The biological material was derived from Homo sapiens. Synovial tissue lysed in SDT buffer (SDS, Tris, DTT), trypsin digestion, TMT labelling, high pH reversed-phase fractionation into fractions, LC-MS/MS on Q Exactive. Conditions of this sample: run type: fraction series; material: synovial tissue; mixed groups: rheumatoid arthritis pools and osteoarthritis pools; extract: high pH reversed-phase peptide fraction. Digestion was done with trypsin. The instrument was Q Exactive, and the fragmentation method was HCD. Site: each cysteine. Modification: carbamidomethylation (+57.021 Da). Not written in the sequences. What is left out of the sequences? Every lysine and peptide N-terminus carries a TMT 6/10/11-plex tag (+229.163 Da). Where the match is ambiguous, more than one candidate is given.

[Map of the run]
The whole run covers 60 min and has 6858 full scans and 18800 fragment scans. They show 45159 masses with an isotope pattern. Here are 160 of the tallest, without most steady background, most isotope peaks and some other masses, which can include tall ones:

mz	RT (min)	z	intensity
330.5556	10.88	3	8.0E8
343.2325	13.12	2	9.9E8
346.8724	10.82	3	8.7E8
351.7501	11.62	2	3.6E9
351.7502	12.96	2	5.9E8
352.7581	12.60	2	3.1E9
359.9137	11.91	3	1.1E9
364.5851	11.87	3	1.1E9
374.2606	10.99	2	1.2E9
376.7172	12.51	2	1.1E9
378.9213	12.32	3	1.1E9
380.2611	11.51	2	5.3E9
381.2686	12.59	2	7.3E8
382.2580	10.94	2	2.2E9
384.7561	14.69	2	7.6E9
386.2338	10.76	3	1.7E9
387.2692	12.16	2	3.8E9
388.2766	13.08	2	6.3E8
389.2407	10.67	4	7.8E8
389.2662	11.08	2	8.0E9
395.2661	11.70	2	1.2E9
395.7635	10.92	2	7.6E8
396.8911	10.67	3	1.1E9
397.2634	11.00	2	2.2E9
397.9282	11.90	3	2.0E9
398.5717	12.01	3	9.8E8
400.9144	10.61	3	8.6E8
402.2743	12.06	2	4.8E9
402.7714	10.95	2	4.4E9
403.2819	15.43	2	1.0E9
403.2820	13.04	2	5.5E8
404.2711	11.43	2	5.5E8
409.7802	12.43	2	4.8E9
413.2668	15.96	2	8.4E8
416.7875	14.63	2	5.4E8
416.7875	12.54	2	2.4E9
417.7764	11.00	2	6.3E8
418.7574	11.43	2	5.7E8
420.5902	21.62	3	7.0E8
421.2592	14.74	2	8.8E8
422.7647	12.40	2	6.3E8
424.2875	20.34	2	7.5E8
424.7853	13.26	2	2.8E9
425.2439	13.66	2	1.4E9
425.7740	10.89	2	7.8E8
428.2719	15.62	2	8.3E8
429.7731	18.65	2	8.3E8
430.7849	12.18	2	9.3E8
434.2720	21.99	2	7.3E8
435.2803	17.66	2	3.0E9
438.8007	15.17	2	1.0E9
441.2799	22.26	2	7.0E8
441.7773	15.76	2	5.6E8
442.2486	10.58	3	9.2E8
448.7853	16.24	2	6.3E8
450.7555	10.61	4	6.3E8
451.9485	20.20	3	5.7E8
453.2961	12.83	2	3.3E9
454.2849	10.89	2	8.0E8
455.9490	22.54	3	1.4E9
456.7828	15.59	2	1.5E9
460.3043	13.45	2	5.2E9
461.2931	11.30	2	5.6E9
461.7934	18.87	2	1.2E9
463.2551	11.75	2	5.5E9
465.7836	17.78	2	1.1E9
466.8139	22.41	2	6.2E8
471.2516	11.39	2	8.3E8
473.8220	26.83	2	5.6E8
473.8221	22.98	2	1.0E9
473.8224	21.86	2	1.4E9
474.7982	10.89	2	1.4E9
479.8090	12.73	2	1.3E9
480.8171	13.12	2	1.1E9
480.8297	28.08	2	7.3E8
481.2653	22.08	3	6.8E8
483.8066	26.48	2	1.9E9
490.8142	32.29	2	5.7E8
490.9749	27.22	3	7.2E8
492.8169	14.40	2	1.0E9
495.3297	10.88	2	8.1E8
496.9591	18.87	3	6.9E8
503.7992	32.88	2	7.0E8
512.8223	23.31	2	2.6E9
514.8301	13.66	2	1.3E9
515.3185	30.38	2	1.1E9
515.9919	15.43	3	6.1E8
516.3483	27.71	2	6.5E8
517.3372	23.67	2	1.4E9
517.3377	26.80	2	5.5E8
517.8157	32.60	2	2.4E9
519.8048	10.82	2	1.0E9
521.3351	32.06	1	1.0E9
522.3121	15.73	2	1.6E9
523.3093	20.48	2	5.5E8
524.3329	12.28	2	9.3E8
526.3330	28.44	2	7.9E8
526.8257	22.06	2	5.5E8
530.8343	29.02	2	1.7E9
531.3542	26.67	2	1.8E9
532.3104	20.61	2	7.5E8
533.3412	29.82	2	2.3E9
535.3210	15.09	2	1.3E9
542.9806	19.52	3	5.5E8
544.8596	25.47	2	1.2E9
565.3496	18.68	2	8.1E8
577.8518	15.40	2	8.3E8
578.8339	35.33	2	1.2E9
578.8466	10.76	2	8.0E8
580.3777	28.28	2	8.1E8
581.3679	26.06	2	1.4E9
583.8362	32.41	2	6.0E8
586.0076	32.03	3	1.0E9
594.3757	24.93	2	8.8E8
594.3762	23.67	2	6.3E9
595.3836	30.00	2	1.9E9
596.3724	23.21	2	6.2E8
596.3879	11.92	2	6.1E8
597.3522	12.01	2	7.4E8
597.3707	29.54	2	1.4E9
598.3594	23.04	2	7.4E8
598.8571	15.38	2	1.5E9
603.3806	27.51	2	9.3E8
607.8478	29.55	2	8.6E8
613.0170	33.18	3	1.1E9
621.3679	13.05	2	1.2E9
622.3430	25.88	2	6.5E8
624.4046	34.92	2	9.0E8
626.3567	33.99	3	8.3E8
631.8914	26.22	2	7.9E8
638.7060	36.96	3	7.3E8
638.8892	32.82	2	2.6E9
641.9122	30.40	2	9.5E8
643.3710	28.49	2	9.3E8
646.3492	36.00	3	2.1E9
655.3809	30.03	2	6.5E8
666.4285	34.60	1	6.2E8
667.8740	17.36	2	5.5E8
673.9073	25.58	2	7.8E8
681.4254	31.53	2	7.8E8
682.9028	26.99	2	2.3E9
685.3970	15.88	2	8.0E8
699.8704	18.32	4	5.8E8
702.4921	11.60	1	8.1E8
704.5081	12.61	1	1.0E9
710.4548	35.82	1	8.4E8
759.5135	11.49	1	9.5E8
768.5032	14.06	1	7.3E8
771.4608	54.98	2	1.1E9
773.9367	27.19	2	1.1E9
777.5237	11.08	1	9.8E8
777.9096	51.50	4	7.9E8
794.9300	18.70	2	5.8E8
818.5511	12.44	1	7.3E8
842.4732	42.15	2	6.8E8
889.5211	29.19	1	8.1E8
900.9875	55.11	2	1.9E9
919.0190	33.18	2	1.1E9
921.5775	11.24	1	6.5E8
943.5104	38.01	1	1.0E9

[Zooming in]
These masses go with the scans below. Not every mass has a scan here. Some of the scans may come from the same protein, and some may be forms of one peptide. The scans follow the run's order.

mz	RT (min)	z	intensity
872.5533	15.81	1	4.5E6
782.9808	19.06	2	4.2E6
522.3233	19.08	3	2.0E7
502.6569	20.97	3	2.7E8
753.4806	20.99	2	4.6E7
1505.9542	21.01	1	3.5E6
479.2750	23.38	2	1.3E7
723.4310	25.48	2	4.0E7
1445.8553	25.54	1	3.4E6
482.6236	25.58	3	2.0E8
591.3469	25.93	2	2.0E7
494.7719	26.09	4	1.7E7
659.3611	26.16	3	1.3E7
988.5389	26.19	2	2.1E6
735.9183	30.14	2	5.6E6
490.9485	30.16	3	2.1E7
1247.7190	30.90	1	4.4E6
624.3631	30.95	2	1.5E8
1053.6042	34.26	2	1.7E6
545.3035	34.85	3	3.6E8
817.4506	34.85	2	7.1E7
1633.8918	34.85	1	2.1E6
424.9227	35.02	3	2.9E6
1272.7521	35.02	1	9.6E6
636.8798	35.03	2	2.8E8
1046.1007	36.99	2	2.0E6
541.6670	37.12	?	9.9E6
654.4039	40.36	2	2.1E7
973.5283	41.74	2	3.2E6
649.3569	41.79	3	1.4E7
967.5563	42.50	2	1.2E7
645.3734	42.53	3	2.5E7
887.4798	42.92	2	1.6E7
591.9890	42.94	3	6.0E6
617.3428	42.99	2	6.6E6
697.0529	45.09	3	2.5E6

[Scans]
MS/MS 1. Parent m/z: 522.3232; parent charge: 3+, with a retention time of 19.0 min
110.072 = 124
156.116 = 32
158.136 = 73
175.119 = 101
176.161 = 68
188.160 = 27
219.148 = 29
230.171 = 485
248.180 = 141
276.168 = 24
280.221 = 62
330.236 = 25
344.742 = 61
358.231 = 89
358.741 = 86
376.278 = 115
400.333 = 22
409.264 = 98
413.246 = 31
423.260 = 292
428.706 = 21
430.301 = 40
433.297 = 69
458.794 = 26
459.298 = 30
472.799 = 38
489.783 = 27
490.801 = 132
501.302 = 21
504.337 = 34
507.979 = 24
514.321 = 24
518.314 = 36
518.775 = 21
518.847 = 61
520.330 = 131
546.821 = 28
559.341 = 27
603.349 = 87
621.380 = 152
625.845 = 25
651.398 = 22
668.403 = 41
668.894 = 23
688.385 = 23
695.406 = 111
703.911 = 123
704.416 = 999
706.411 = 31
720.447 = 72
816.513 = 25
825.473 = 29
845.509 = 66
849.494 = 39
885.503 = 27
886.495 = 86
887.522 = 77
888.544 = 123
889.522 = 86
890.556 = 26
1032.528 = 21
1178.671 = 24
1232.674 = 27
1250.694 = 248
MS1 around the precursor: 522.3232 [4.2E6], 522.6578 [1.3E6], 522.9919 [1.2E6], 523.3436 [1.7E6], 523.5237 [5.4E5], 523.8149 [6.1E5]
Proposed sequence: KEEVTSGK
Assignment confidence: near certain, 99%
Protein: Myosin-1 (MYH1, P12882)
Ion assignments:
cleaved tag: 230.17
b2^2+: 358.74
y1: 376.28
b3^2+: 423.26
y2: 433.30
b4^2+: 472.80
b5-H2O^2+: 514.32
y3: 520.33
y4: 621.38
y5: 720.45
b3: 845.51
y6: 849.49

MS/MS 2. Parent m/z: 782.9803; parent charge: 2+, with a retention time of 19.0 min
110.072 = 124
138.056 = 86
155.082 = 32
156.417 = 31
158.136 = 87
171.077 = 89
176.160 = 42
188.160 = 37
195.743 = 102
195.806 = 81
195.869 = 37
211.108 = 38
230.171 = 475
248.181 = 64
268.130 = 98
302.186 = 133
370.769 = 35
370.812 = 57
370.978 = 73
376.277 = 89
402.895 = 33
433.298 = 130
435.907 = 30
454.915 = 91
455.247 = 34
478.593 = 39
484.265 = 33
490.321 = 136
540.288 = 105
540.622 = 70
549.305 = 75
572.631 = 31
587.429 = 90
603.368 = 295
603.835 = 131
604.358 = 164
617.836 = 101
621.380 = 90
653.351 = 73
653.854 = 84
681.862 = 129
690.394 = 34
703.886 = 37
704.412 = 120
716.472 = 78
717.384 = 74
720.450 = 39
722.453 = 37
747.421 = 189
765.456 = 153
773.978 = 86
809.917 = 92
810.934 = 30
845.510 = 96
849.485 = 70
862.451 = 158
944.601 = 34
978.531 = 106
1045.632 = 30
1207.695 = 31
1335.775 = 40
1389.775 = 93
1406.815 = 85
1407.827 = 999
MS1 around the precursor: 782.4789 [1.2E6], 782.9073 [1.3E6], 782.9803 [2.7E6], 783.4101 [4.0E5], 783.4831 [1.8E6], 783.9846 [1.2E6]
Same neutral mass as scan 1, at another charge and at about the same time. The peaks in common include that scan's b3, y1, y2, y4, y5 and y6.
Proposed sequence: KEEVTSGK
Assignment confidence: near certain, 99%
Protein: Myosin-1 (MYH1, P12882)
Ion assignments:
cleaved tag: 230.17
y4-H2O^2+: 302.19
y1: 376.28
y2: 433.30
b1: 587.43
y4-H2O: 603.37
y4: 621.38
b2: 716.47
y5: 720.45
parent-H2O^2+: 773.98
b3: 845.51
y6: 849.49
y7: 978.53
b5: 1045.63

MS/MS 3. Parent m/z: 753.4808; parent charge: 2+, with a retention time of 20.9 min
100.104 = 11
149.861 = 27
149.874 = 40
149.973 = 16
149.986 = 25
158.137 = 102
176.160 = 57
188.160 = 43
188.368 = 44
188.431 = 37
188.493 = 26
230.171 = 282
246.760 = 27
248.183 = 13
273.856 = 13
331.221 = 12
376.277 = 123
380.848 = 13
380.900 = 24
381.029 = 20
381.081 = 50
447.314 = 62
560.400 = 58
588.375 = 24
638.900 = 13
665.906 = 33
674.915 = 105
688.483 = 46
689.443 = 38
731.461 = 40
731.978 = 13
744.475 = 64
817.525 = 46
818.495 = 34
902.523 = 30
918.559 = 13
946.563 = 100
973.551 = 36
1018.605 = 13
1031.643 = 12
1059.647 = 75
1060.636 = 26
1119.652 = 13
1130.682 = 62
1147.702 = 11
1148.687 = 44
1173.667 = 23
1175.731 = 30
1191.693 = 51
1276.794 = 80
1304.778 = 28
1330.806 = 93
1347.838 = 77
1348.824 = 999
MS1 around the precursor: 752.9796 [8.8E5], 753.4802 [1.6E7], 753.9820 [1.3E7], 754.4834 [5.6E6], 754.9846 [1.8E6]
Proposed sequence: TKEELAK
Assignment confidence: near certain, 99%
Protein: Myosin-1 (MYH1, P12882) (or a close relative)
Ion assignments:
cleaved tag: 230.17
b1: 331.22
y1: 376.28
y2: 447.31
y3: 560.40
y6^2+: 588.38
b2: 688.48
y4: 689.44
parent-H2O^2+: 744.48
b3: 817.53
y5: 818.50
b4: 946.56
b5: 1059.65
b6: 1130.68
y6: 1175.73

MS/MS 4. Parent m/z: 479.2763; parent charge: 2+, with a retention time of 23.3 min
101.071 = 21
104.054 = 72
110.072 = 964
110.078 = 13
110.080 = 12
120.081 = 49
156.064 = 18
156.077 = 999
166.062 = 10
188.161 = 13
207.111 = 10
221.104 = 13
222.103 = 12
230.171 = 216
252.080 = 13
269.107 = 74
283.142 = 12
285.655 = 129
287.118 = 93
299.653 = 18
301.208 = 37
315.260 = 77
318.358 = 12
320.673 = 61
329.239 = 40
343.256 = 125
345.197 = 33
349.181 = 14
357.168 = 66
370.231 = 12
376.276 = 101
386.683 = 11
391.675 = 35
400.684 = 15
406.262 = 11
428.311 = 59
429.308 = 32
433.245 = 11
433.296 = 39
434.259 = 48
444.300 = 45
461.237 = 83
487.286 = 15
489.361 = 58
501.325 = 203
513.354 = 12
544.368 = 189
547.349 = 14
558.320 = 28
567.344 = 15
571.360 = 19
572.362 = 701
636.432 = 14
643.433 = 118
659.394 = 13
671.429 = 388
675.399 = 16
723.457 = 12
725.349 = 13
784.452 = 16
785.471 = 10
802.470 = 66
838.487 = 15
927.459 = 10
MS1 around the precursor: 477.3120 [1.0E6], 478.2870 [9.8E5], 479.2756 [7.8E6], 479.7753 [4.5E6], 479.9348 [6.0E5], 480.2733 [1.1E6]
Proposed sequence: LTGAVMH
Assignment confidence: very likely, 95%
Protein: Myosin-1 (MYH1, P12882) (or a close relative)
Ion assignments:
immonium M: 104.05
immonium H: 110.07
y1: 156.08
cleaved tag: 230.17
y2-H2O: 269.11
y2: 287.12
a1: 315.26
b1: 343.26
b2: 444.30
b3: 501.33
a4: 544.37
b4: 572.36
a5: 643.43
b5: 671.43
b6: 802.47

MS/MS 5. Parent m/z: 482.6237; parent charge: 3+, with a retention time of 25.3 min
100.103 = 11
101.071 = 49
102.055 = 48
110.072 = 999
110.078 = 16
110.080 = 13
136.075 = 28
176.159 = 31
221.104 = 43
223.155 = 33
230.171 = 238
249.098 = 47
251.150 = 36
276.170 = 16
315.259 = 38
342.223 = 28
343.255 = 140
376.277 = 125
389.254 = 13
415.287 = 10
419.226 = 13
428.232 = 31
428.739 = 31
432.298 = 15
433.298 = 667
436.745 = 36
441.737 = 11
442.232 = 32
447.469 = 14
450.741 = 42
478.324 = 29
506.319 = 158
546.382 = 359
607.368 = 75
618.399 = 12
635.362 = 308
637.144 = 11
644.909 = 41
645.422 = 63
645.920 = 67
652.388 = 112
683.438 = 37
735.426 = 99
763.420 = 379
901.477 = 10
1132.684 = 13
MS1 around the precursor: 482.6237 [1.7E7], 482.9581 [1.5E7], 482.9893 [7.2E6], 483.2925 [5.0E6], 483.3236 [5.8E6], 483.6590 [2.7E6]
Proposed sequence: LYEQHLGK
Assignment confidence: near certain, 99%
Protein: Myosin-1 (MYH1, P12882) (or a close relative)
Ion assignments:
immonium Q: 101.07
immonium E: 102.06
immonium H: 110.07
immonium Y: 136.08
HL-CO internal: 223.16
cleaved tag: 230.17
HL internal: 251.15
a1: 315.26
y4^2+: 342.22
b1: 343.26
y1: 376.28
y2-H2O: 415.29
y2: 433.30
b5-H2O^2+: 441.74
b5-NH3^2+: 442.23
b5^2+: 450.74
a2: 478.32
b2: 506.32
y3: 546.38
a3: 607.37
b3: 635.36
y4: 683.44
a4: 735.43
b4: 763.42

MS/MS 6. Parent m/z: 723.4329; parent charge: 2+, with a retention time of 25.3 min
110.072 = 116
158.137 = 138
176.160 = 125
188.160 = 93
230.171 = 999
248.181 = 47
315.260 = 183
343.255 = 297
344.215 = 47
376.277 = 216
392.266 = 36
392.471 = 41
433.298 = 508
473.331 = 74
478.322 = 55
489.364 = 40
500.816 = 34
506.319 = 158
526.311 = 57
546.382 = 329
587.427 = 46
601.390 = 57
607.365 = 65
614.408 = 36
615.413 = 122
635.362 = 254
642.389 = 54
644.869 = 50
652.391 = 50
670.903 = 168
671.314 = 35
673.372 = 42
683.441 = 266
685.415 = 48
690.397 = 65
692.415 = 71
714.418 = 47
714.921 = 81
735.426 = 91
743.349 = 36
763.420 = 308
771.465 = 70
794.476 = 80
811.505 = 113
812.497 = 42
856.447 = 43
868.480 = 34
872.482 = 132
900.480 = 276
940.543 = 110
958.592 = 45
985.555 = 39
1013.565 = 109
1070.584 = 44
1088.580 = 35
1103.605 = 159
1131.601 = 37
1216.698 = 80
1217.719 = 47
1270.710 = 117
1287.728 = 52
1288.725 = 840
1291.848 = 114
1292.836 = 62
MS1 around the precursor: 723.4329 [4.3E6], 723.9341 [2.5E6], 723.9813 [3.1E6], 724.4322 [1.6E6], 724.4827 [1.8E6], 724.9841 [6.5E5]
The same neutral mass as scan 5, in a different charge state and at about the same time. The peaks in common include that scan's b1, b2, b3, b4, y1, y2, y3 and y4.
Proposed sequence: LYEQHLGK
Assignment confidence: near certain, 99%
Protein: Myosin-1 (MYH1, P12882) (or a close relative)
Ion assignments:
immonium H: 110.07
cleaved tag: 230.17
a1: 315.26
b1: 343.26
y1: 376.28
y2: 433.30
a2: 478.32
b2: 506.32
y3: 546.38
a3: 607.37
b3: 635.36
y4: 683.44
parent-NH3^2+: 714.92
a4: 735.43
b4: 763.42
y5-NH3: 794.48
y5: 811.51
a5: 872.48
b5: 900.48
y6: 940.54
b6: 1013.57
b7: 1070.58
y7: 1103.61

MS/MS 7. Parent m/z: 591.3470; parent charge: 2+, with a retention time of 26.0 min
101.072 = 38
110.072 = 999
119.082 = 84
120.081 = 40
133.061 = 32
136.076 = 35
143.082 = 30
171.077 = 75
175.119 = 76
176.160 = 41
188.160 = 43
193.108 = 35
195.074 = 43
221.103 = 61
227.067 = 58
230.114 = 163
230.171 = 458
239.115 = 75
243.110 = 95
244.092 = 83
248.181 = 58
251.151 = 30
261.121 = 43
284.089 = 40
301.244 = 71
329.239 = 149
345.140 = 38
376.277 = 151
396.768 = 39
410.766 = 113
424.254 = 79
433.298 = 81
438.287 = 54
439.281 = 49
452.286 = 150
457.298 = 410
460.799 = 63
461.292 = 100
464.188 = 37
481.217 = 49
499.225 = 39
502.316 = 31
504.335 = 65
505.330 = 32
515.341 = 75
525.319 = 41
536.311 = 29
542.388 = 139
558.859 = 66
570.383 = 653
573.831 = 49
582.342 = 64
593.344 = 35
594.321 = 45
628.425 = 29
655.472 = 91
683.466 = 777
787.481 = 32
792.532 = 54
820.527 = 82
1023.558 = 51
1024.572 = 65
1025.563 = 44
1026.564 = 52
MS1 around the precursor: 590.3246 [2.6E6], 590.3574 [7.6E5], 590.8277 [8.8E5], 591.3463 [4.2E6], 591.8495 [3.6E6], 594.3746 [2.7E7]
Proposed sequence: VQLLHTQN
Assignment confidence: near certain, 99%
Protein: Myosin-1 (MYH1, P12882) (or a close relative)
Ion assignments:
immonium Q: 101.07
immonium H: 110.07
y1: 133.06
HT-H2O internal: 221.10
TQ internal: 230.11
cleaved tag: 230.17
HT internal: 239.12
y2-H2O: 243.11
y2-NH3: 244.09
LH internal: 251.15
y2: 261.12
a1: 301.24
b1: 329.24
y3-NH3: 345.14
b5^2+: 410.77
b6-H2O^2+: 452.29
b2: 457.30
b6^2+: 461.29
y4-H2O: 481.22
y4: 499.23
b7^2+: 525.32
a3: 542.39
b3: 570.38
parent-H2O^2+: 582.34
a4: 655.47
b4: 683.47
a5: 792.53
b5: 820.53

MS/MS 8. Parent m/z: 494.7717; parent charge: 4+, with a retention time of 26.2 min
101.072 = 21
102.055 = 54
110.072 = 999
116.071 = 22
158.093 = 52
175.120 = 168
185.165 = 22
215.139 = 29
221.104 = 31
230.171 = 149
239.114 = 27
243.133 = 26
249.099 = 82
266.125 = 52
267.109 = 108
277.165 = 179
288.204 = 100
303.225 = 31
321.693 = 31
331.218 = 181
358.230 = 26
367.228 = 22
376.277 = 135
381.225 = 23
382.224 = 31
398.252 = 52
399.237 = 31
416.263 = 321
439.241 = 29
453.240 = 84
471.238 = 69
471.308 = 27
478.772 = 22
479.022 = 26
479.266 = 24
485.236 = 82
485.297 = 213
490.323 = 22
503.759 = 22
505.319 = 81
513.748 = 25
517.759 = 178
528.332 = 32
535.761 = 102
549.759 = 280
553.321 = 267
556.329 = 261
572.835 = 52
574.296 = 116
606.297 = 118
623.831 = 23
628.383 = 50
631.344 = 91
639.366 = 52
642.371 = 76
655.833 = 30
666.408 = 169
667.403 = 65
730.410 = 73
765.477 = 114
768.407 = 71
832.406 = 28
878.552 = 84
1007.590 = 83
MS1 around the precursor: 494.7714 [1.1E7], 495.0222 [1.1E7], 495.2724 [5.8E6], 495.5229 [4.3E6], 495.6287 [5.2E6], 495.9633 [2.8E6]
Proposed sequence: TPGAM(ox)EHELVLHQLR
Assignment confidence: near certain, 99%
Protein: Myosin-1 (MYH1, P12882) (or a close relative)
Ion assignments:
immonium Q: 101.07
immonium E: 102.06
immonium H: 110.07
y1-NH3: 158.09
y1: 175.12
EL-CO internal: 215.14
cleaved tag: 230.17
EH-CO internal: 239.11
EL internal: 243.13
EH-H2O internal: 249.10
HQ internal: 266.13
EH internal: 267.11
y4^2+: 277.17
y2: 288.20
a1: 303.23
b1: 331.22
y9^3+: 382.22
y3-H2O: 398.25
y3-NH3: 399.24
y3: 416.26
parent-CH4SO^4+: 478.77
parent-CH4SO^4+ iso1: 479.02
b7^2+: 485.24
b3: 485.30
a4: 528.33
b8^2+: 549.76
y4: 553.32
b4: 556.33
y9^2+: 572.84
b9^2+: 606.30
b5-CH4SO: 639.37
b10^2+: 655.83
y5: 666.41
y6: 765.48
b6-CH4SO: 768.41
b6: 832.41
y7: 878.55
y8: 1007.59

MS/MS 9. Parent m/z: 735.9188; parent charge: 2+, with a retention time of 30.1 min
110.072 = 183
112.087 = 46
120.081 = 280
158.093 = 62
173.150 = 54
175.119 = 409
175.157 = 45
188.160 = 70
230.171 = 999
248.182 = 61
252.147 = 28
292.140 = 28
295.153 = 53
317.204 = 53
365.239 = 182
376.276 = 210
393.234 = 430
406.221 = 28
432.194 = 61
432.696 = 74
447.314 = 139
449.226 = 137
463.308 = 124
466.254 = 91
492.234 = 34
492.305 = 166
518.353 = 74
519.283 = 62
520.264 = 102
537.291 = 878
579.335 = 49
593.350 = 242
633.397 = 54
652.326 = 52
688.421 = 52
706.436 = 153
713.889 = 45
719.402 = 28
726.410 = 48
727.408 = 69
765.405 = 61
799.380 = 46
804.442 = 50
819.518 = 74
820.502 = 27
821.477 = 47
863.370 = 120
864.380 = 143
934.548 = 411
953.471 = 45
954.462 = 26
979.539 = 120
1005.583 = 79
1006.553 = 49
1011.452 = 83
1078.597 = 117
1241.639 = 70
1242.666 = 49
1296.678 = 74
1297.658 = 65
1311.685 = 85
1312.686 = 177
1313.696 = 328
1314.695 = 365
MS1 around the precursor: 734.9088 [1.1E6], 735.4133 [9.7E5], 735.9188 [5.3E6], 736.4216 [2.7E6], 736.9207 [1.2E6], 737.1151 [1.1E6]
Proposed sequence: YVTIIDAPGHR
Assignment confidence: near certain, 99%
Protein: Elongation factor 1-alpha 1 (EEF1A1, P68104) (or a close relative)
Ion assignments:
immonium H: 110.07
immonium R-NH3: 112.09
y1-NH3: 158.09
y1: 175.12
cleaved tag: 230.17
PGH internal: 292.14
y2-NH3: 295.15
a1: 365.24
b1: 393.23
y4-NH3: 449.23
y4: 466.25
b2: 492.31
y5-NH3: 520.26
y5: 537.29
b3: 593.35
y6: 652.33
b4-H2O: 688.42
b4: 706.44
parent-NH3^2+: 727.41
y7: 765.41
b5: 819.52
b6: 934.55
y9: 979.54
b7: 1005.58
y10: 1078.60

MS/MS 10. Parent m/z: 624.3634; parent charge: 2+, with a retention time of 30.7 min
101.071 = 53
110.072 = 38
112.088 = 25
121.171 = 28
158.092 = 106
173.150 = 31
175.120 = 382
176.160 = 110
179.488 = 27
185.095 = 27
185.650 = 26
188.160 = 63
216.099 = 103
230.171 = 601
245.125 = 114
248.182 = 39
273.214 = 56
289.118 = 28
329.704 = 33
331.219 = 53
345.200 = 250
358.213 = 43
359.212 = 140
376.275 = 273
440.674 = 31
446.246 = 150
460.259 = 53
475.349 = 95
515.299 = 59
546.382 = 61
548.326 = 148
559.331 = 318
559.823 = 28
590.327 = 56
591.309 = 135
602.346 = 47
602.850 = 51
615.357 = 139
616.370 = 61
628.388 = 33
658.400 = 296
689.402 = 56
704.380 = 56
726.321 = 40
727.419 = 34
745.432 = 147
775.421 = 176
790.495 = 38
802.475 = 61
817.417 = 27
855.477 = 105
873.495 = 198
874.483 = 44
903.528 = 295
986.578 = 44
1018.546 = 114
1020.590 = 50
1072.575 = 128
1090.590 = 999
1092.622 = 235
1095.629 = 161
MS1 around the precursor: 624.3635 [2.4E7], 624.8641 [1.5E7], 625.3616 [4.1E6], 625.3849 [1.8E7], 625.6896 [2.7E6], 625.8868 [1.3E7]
Proposed sequence: DTLVSQLSR
Assignment confidence: near certain, 99%
Protein: Myosin-1 (MYH1, P12882)
Ion assignments:
immonium Q: 101.07
immonium R-NH3: 112.09
y1-NH3: 158.09
y1: 175.12
cleaved tag: 230.17
y2-NH3: 245.13
b1: 345.20
y3-NH3: 358.21
b2: 446.25
b3: 559.33
y5: 590.33
parent-H2O^2+: 615.36
b4: 658.40
y6: 689.40
b5-H2O: 727.42
b5: 745.43
y7: 802.48
b6-H2O: 855.48
b6: 873.50
y8: 903.53
b7: 986.58

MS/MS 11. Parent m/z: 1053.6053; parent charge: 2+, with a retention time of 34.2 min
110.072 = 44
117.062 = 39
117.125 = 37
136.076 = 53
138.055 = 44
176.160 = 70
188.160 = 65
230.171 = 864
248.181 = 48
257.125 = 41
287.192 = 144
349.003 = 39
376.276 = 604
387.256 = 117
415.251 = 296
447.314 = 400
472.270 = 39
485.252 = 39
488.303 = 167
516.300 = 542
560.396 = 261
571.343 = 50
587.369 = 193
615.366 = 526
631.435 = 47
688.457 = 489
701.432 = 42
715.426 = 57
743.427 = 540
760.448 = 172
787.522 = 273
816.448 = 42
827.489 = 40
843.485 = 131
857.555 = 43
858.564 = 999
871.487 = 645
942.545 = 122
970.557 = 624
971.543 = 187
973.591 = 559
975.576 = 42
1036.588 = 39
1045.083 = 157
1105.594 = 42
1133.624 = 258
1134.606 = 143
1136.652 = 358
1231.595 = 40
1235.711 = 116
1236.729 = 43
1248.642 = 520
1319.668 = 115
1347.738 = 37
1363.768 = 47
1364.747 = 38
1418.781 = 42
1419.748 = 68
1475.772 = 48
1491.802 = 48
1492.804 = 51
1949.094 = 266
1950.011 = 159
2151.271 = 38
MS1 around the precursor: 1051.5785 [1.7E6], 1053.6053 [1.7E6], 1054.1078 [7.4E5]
Proposed sequence: GQTVQQVYN(deam)AVGALAK
Assignment confidence: near certain, 99%
Protein: Myosin-1 (MYH1, P12882) (or a close relative)
Ion assignments:
immonium Y: 136.08
cleaved tag: 230.17
QQ internal: 257.13
b1: 287.19
y1: 376.28
a2: 387.26
b2: 415.25
y2: 447.31
a3: 488.30
b3: 516.30
y3: 560.40
a4: 587.37
b4: 615.37
y4: 631.44
y5: 688.46
b5: 743.43
y6: 787.52
a6: 843.49
y7: 858.56
b6: 871.49
b7: 970.56
y8: 973.59
parent-NH3^2+: 1045.08
b8: 1133.62
y9: 1136.65
y10: 1235.71
b9: 1248.64
b10: 1319.67
y11: 1363.77
b12: 1475.77

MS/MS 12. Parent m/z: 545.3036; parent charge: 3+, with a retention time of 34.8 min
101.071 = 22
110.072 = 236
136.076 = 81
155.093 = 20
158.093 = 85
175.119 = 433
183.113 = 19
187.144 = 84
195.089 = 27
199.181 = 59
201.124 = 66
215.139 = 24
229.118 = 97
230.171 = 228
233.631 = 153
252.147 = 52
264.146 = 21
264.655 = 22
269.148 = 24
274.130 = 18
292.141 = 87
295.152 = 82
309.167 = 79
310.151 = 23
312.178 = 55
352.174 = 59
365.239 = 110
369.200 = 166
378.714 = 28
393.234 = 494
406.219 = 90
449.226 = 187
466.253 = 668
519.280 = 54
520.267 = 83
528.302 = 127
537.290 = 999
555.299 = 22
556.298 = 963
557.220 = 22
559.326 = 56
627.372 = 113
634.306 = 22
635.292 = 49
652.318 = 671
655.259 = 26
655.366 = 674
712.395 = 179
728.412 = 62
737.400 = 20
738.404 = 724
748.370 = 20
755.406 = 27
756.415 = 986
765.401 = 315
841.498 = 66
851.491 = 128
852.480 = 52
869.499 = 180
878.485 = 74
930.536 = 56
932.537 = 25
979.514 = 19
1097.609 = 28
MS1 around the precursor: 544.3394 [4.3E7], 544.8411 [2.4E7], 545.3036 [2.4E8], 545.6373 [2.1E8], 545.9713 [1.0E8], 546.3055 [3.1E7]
Compared with scan 9, the neutral mass is about 163.07 Da heavier. The peaks in common include scan 9's b1, y1, y4, y5, y6 and y7. Shifted by that mass: scan 9's b2 to 655.37 (b3 here), b3 to 756.42 (b4 here), b4 to 869.50 (b5 here), b6 to 1097.61 (b7 here).
Proposed sequence: YYVTIIDAPGHR
Assignment confidence: near certain, 99%
Protein: Elongation factor 1-alpha 1 (EEF1A1, P68104) (or a close relative)
Ion assignments:
immonium H: 110.07
immonium Y: 136.08
y1-NH3: 158.09
y1: 175.12
VT-H2O internal: 183.11
TI-CO internal: 187.14
GH internal: 195.09
VT internal: 201.12
TI internal: 215.14
ID internal: 229.12
cleaved tag: 230.17
y4^2+: 233.63
y5^2+: 269.15
PGH internal: 292.14
y2-NH3: 295.15
y2: 312.18
y3-NH3: 352.17
a1: 365.24
y3: 369.20
b1: 393.23
y4-NH3: 449.23
y4: 466.25
y5-NH3: 520.27
a2: 528.30
y5: 537.29
b2: 556.30
a3: 627.37
y6-H2O: 634.31
y6-NH3: 635.29
y6: 652.32
b3: 655.37
b4-H2O: 738.40
y7-NH3: 748.37
b4: 756.42
y7: 765.40
a5: 841.50
b5-H2O: 851.49
b5: 869.50
y8: 878.49
b7: 1097.61

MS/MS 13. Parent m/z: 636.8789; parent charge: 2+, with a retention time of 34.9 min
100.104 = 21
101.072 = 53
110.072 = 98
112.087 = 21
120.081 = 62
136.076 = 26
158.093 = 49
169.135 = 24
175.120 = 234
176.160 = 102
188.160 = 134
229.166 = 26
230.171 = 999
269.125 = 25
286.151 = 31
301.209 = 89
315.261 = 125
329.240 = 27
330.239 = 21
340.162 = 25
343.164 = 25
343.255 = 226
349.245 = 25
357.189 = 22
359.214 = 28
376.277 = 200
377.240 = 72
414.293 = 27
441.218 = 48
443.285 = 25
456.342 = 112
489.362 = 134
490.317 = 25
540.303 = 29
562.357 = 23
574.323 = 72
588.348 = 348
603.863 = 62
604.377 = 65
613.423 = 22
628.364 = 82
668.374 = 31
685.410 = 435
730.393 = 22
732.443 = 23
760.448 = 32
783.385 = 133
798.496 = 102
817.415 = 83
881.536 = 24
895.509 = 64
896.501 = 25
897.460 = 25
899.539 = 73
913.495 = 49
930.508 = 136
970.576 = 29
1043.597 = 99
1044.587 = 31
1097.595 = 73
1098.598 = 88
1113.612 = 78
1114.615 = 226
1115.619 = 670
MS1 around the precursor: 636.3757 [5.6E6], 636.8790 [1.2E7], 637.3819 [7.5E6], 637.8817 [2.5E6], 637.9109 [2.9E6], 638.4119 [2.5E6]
Proposed sequence: LINDLTAQR
Assignment confidence: near certain, 99%
Protein: Myosin-1 (MYH1, P12882) (or a close relative)
Ion assignments:
immonium Q: 101.07
immonium R-NH3: 112.09
y1-NH3: 158.09
y1: 175.12
cleaved tag: 230.17
y2-NH3: 286.15
a1: 315.26
IND internal: 343.16
b1: 343.26
y3-NH3: 357.19
b2: 456.34
y5: 588.35
parent-NH3^2+: 628.36
b4-NH3: 668.37
b4: 685.41
b5: 798.50
y7: 817.42
b6-H2O: 881.54
b6: 899.54
y8: 930.51
b7: 970.58

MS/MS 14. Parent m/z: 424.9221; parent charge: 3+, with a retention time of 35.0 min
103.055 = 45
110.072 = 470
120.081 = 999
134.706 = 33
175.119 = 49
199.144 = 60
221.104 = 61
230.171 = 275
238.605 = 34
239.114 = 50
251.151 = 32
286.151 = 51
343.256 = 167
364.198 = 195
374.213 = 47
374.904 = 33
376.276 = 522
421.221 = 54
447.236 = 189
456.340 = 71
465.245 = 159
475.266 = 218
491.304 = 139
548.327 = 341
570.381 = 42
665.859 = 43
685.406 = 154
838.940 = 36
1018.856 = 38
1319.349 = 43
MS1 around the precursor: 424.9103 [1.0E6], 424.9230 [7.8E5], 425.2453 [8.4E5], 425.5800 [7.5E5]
The same neutral mass as scan 13, at another charge and at about the same time. Shared peaks include scan 13's b1, b2, b4 and y1.
Proposed sequence: LINDLTAQR
Assignment confidence: near certain, 99%
Protein: Myosin-1 (MYH1, P12882) (or a close relative)
Ion assignments:
y1: 175.12
cleaved tag: 230.17
y2-NH3: 286.15
b1: 343.26
y3: 374.21
b2: 456.34
y4: 475.27
b3: 570.38
b4: 685.41

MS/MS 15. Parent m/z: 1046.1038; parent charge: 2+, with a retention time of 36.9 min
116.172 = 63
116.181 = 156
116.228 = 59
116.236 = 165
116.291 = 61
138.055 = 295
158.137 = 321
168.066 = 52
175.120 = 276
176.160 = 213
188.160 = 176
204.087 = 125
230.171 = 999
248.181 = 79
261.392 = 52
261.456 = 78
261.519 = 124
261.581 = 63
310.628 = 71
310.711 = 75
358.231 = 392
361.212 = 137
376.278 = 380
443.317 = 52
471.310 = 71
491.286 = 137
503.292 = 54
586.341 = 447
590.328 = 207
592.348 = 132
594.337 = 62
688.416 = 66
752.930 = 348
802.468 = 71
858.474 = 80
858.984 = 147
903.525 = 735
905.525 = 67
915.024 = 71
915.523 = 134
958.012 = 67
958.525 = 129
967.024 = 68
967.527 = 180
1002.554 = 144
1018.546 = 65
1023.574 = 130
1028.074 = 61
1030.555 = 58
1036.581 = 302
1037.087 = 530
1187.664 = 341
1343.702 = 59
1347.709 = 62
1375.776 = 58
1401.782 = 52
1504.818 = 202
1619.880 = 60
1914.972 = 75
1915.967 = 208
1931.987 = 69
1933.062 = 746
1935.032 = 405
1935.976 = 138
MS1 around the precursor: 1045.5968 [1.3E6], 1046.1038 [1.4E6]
Proposed sequence: QLDEKDTLVSQLSR at M+1
Assignment confidence: near certain, 99%
Protein: Myosin-1 (MYH1, P12882)
Ion assignments:
y1: 175.12
cleaved tag: 230.17
b1: 358.23
a2: 443.32
b2: 471.31
y4: 503.29
b3: 586.34
y5: 590.33
y10^2+: 688.42
y11^2+: 752.93
y7: 802.47
b11^2+: 858.47
y8: 903.53
b12^2+: 915.02
b12^2+ iso1: 915.52
b13^2+: 958.53
y9: 1018.55
parent-H2O^2+: 1036.58
parent-NH3^2+: 1037.09
b6: 1187.66
b8: 1401.78
y12: 1619.88

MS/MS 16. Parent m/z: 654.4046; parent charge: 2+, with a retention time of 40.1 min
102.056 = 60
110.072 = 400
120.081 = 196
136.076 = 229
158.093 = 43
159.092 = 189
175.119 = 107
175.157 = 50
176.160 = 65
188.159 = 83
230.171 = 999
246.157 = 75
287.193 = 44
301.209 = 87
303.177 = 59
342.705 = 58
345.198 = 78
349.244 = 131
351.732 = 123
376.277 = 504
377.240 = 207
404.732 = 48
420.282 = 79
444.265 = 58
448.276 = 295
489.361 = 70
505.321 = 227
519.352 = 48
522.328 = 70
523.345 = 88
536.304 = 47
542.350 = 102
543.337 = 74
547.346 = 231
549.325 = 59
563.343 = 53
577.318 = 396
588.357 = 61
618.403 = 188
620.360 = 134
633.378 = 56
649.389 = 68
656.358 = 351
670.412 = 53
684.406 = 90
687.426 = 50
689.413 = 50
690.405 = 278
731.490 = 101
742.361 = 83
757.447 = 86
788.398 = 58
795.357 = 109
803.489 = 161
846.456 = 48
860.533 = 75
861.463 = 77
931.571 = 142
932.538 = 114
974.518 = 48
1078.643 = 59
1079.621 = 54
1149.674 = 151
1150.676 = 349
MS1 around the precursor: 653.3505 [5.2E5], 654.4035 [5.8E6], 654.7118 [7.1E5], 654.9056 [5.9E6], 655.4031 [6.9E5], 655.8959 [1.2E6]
Proposed sequence: FAEIIEK
Assignment confidence: near certain, 99%
Protein: Cytosol aminopeptidase (LAP3, P28838)
Ion assignments:
immonium E: 102.06
immonium F: 120.08
cleaved tag: 230.17
a1: 349.24
y1: 376.28
b1: 377.24
a2: 420.28
b2: 448.28
y2: 505.32
a3: 549.33
b3: 577.32
y3: 618.40
b4: 690.41
y4: 731.49
b5: 803.49
y5: 860.53
y6: 931.57
b6: 932.54

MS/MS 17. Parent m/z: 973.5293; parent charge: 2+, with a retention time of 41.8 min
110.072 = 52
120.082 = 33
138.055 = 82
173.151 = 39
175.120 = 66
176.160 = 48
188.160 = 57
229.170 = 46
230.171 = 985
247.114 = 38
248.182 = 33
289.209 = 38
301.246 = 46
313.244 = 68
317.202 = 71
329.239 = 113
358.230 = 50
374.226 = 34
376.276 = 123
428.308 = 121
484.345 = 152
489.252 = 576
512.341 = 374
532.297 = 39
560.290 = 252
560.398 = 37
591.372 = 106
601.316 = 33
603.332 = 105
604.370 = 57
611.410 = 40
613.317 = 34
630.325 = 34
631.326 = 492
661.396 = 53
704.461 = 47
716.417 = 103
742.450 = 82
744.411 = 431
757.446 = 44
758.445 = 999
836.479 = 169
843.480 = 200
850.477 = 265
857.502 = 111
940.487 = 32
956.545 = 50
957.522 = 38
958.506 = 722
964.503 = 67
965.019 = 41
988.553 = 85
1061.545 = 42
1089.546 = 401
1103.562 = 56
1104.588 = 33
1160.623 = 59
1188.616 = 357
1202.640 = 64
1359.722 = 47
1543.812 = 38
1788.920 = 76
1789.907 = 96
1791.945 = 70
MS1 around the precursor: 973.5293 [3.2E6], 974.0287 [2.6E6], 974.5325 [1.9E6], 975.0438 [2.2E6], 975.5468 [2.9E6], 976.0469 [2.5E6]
Proposed sequence: SGDAAIVDMVPGKPM
Assignment confidence: near certain, 99%
Protein: Elongation factor 1-alpha 1 (EEF1A1, P68104) (or a close relative)
Ion assignments:
cleaved tag: 230.17
y2: 247.11
a1: 289.21
b1: 317.20
b2: 374.23
b3: 489.25
PGK internal: 512.34
a4: 532.30
b4: 560.29
a5: 603.33
y3: 604.37
VPGK internal: 611.41
b5-H2O: 613.32
b5: 631.33
y4: 661.40
a6: 716.42
b6: 744.41
y5: 758.45
b7: 843.48
b13^2+: 850.48
b8-H2O: 940.49
b8: 958.51
parent-NH3^2+: 965.02
y7: 988.55
a9: 1061.55
b9: 1089.55
a10: 1160.62
b10: 1188.62
y9: 1202.64

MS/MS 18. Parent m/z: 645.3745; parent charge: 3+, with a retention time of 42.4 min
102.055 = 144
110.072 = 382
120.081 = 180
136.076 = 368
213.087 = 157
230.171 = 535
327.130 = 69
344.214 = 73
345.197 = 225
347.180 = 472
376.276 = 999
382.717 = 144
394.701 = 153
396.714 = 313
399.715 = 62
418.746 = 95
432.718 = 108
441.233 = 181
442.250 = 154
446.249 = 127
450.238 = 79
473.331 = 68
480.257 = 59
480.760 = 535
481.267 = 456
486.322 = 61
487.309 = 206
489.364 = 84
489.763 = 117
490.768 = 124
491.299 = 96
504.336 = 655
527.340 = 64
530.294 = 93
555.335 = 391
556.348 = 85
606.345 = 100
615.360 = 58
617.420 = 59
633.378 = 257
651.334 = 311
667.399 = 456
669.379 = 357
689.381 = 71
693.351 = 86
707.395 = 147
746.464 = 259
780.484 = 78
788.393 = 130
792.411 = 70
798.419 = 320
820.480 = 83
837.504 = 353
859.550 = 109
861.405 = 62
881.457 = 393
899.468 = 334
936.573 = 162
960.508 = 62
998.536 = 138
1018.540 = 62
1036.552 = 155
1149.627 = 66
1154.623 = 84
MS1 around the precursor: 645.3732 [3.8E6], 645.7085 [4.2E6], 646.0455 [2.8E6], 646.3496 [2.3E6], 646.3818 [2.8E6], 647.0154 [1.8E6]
Proposed sequence: DPLNETVVGLYQK
Assignment confidence: near certain, 99%
Protein: Myosin-1 (MYH1, P12882) (or a close relative)
Ion assignments:
immonium E: 102.06
immonium Y: 136.08
cleaved tag: 230.17
b1: 345.20
y1: 376.28
b2: 442.25
y2-H2O: 486.32
y2-NH3: 487.31
y2: 504.34
a3: 527.34
b3: 555.34
y3: 667.40
b4: 669.38
y4: 780.48
b5: 798.42
y5-NH3: 820.48
y5: 837.50
b6-H2O: 881.46
b6: 899.47
y6: 936.57
b7: 998.54
b9: 1154.62
Likely interfering peptide: GTFATLSELHCDK, 3+, precursor 646.35. Ions: b4 606.35, y3 651.33, b5 707.40, y4 788.39, b8 1036.55

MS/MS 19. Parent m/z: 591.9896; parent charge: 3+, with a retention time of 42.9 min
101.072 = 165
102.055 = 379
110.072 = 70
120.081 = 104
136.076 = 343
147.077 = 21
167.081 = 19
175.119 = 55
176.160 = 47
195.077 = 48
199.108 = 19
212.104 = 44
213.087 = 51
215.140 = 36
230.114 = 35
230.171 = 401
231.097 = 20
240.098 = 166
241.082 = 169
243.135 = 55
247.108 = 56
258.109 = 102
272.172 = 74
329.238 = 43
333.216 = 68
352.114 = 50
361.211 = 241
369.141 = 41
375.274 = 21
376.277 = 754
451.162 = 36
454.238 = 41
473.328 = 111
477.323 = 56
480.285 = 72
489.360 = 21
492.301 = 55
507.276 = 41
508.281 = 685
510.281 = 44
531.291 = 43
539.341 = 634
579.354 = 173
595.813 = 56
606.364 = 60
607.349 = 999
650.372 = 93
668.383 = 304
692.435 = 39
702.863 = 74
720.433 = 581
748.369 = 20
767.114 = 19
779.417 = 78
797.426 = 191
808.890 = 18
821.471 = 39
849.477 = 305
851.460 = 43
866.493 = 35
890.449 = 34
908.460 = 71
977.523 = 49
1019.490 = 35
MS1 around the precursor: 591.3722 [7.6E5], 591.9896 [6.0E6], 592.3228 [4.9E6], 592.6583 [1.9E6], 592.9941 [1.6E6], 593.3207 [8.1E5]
Proposed sequence: MFVLEQEEYK
Assignment confidence: near certain, 99%
Protein: Myosin-1 (MYH1, P12882) (or a close relative)
Ion assignments:
immonium Q: 101.07
immonium E: 102.06
immonium F: 120.08
immonium Y: 136.08
LE-CO internal: 215.14
EQ-CO internal: 230.11
cleaved tag: 230.17
EQ-H2O internal: 240.10
LE internal: 243.14
EQ internal: 258.11
a1: 333.22
b1: 361.21
y1: 376.28
y5-H2O^2+: 454.24
a2: 480.29
b2: 508.28
y2: 539.34
a3: 579.35
b3: 607.35
y3-H2O: 650.37
y3: 668.38
a4: 692.44
b4: 720.43
y4-H2O: 779.42
y4: 797.43
b5: 849.48
y5-NH3: 908.46

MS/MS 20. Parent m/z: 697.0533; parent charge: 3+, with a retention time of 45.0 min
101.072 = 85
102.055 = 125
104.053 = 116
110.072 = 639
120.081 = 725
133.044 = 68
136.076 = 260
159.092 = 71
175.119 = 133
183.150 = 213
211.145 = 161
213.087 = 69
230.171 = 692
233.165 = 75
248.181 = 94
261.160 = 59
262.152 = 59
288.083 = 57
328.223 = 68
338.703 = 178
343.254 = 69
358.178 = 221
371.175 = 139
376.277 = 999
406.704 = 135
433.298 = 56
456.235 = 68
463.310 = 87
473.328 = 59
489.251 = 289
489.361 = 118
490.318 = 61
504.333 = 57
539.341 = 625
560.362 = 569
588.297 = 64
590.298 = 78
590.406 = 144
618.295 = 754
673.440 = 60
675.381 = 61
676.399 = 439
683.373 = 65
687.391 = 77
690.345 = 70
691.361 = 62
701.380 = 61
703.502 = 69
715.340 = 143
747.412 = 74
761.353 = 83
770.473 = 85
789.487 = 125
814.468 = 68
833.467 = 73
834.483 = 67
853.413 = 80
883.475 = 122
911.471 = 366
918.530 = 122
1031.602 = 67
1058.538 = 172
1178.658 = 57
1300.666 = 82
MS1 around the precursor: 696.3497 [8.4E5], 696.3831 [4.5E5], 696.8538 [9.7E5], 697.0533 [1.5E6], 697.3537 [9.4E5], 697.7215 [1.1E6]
Proposed sequence: GSDEPPVFLEIHYK
Assignment confidence: near certain, 99%
Protein: Cytosol aminopeptidase (LAP3, P28838)
Ion assignments:
immonium E: 102.06
immonium H: 110.07
immonium F: 120.08
immonium Y: 136.08
cleaved tag: 230.17
FL-CO internal: 233.17
FL internal: 261.16
y3^2+: 338.70
y1: 376.28
b3: 489.25
y2: 539.34
a4: 590.30
b4: 618.30
y3: 676.40
y4: 789.49
a7: 883.48
b7: 911.47
y5: 918.53
y6: 1031.60
b8: 1058.54
b10: 1300.67

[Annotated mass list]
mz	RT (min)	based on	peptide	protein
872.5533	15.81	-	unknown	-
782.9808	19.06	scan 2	KEEVTSGK	MYH1
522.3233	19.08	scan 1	KEEVTSGK	MYH1
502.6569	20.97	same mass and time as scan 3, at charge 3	TKEELAK	MYH1 (or a close relative)
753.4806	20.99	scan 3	TKEELAK	MYH1 (or a close relative)
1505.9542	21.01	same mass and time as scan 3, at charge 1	TKEELAK	MYH1 (or a close relative)
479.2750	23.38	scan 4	LTGAVMH	MYH1 (or a close relative)
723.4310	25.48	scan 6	LYEQHLGK	MYH1 (or a close relative)
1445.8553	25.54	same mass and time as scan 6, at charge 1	LYEQHLGK	MYH1 (or a close relative)
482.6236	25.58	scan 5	LYEQHLGK	MYH1 (or a close relative)
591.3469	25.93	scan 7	VQLLHTQN	MYH1 (or a close relative)
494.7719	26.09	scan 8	TPGAM(ox)EHELVLHQLR	MYH1 (or a close relative)
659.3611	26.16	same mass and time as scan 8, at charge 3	TPGAM(ox)EHELVLHQLR	MYH1 (or a close relative)
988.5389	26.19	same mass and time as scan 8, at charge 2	TPGAM(ox)EHELVLHQLR	MYH1 (or a close relative)
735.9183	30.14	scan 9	YVTIIDAPGHR	EEF1A1 (or a close relative)
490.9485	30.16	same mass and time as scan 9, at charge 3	YVTIIDAPGHR	EEF1A1 (or a close relative)
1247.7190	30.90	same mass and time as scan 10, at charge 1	DTLVSQLSR	MYH1
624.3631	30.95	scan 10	DTLVSQLSR	MYH1
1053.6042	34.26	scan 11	GQTVQQVYN(deam)AVGALAK	MYH1 (or a close relative)
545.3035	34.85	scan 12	YYVTIIDAPGHR	EEF1A1 (or a close relative)
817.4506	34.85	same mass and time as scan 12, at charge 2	YYVTIIDAPGHR	EEF1A1 (or a close relative)
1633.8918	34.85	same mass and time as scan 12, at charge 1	YYVTIIDAPGHR	EEF1A1 (or a close relative)
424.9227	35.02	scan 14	LINDLTAQR	MYH1 (or a close relative)
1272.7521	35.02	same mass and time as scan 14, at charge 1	LINDLTAQR	MYH1 (or a close relative)
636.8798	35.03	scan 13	LINDLTAQR	MYH1 (or a close relative)
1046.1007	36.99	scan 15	QLDEKDTLVSQLSR at M+1	MYH1
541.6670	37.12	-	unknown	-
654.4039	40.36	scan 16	FAEIIEK	LAP3
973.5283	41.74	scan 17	SGDAAIVDMVPGKPM	EEF1A1 (or a close relative)
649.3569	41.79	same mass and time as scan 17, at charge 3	SGDAAIVDMVPGKPM	EEF1A1 (or a close relative)
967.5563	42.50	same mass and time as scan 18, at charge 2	DPLNETVVGLYQK	MYH1 (or a close relative)
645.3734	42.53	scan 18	DPLNETVVGLYQK	MYH1 (or a close relative)
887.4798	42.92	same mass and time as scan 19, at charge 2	MFVLEQEEYK	MYH1 (or a close relative)
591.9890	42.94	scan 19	MFVLEQEEYK	MYH1 (or a close relative)
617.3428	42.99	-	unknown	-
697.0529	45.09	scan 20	GSDEPPVFLEIHYK	LAP3

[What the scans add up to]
- Scans 1, 2, 3, 4, 5, 6, 7, 8, 10, 11, 13, 14, 15, 18 and 19: 12 peptides of Myosin-1 (MYH1, P12882). These scans cover residues 207-214, 355-361, 417-432, 496-505, 555-562, 602-614, 684-698, 863-869, 1273-1281, 1294-1307 and 1717-1724 of its 1939 residues. 9 of the peptides could also come from a close relative.
- Scans 9, 12 and 17: 3 peptides of Elongation factor 1-alpha 1 (EEF1A1, P68104). These scans cover residues 85-96 and 396-410 of its 462 residues. Each could also come from a close relative.
- Scans 16 and 20: 2 peptides of Cytosol aminopeptidase (LAP3, P28838). These scans cover residues 215-221 and 254-267 of its 519 residues.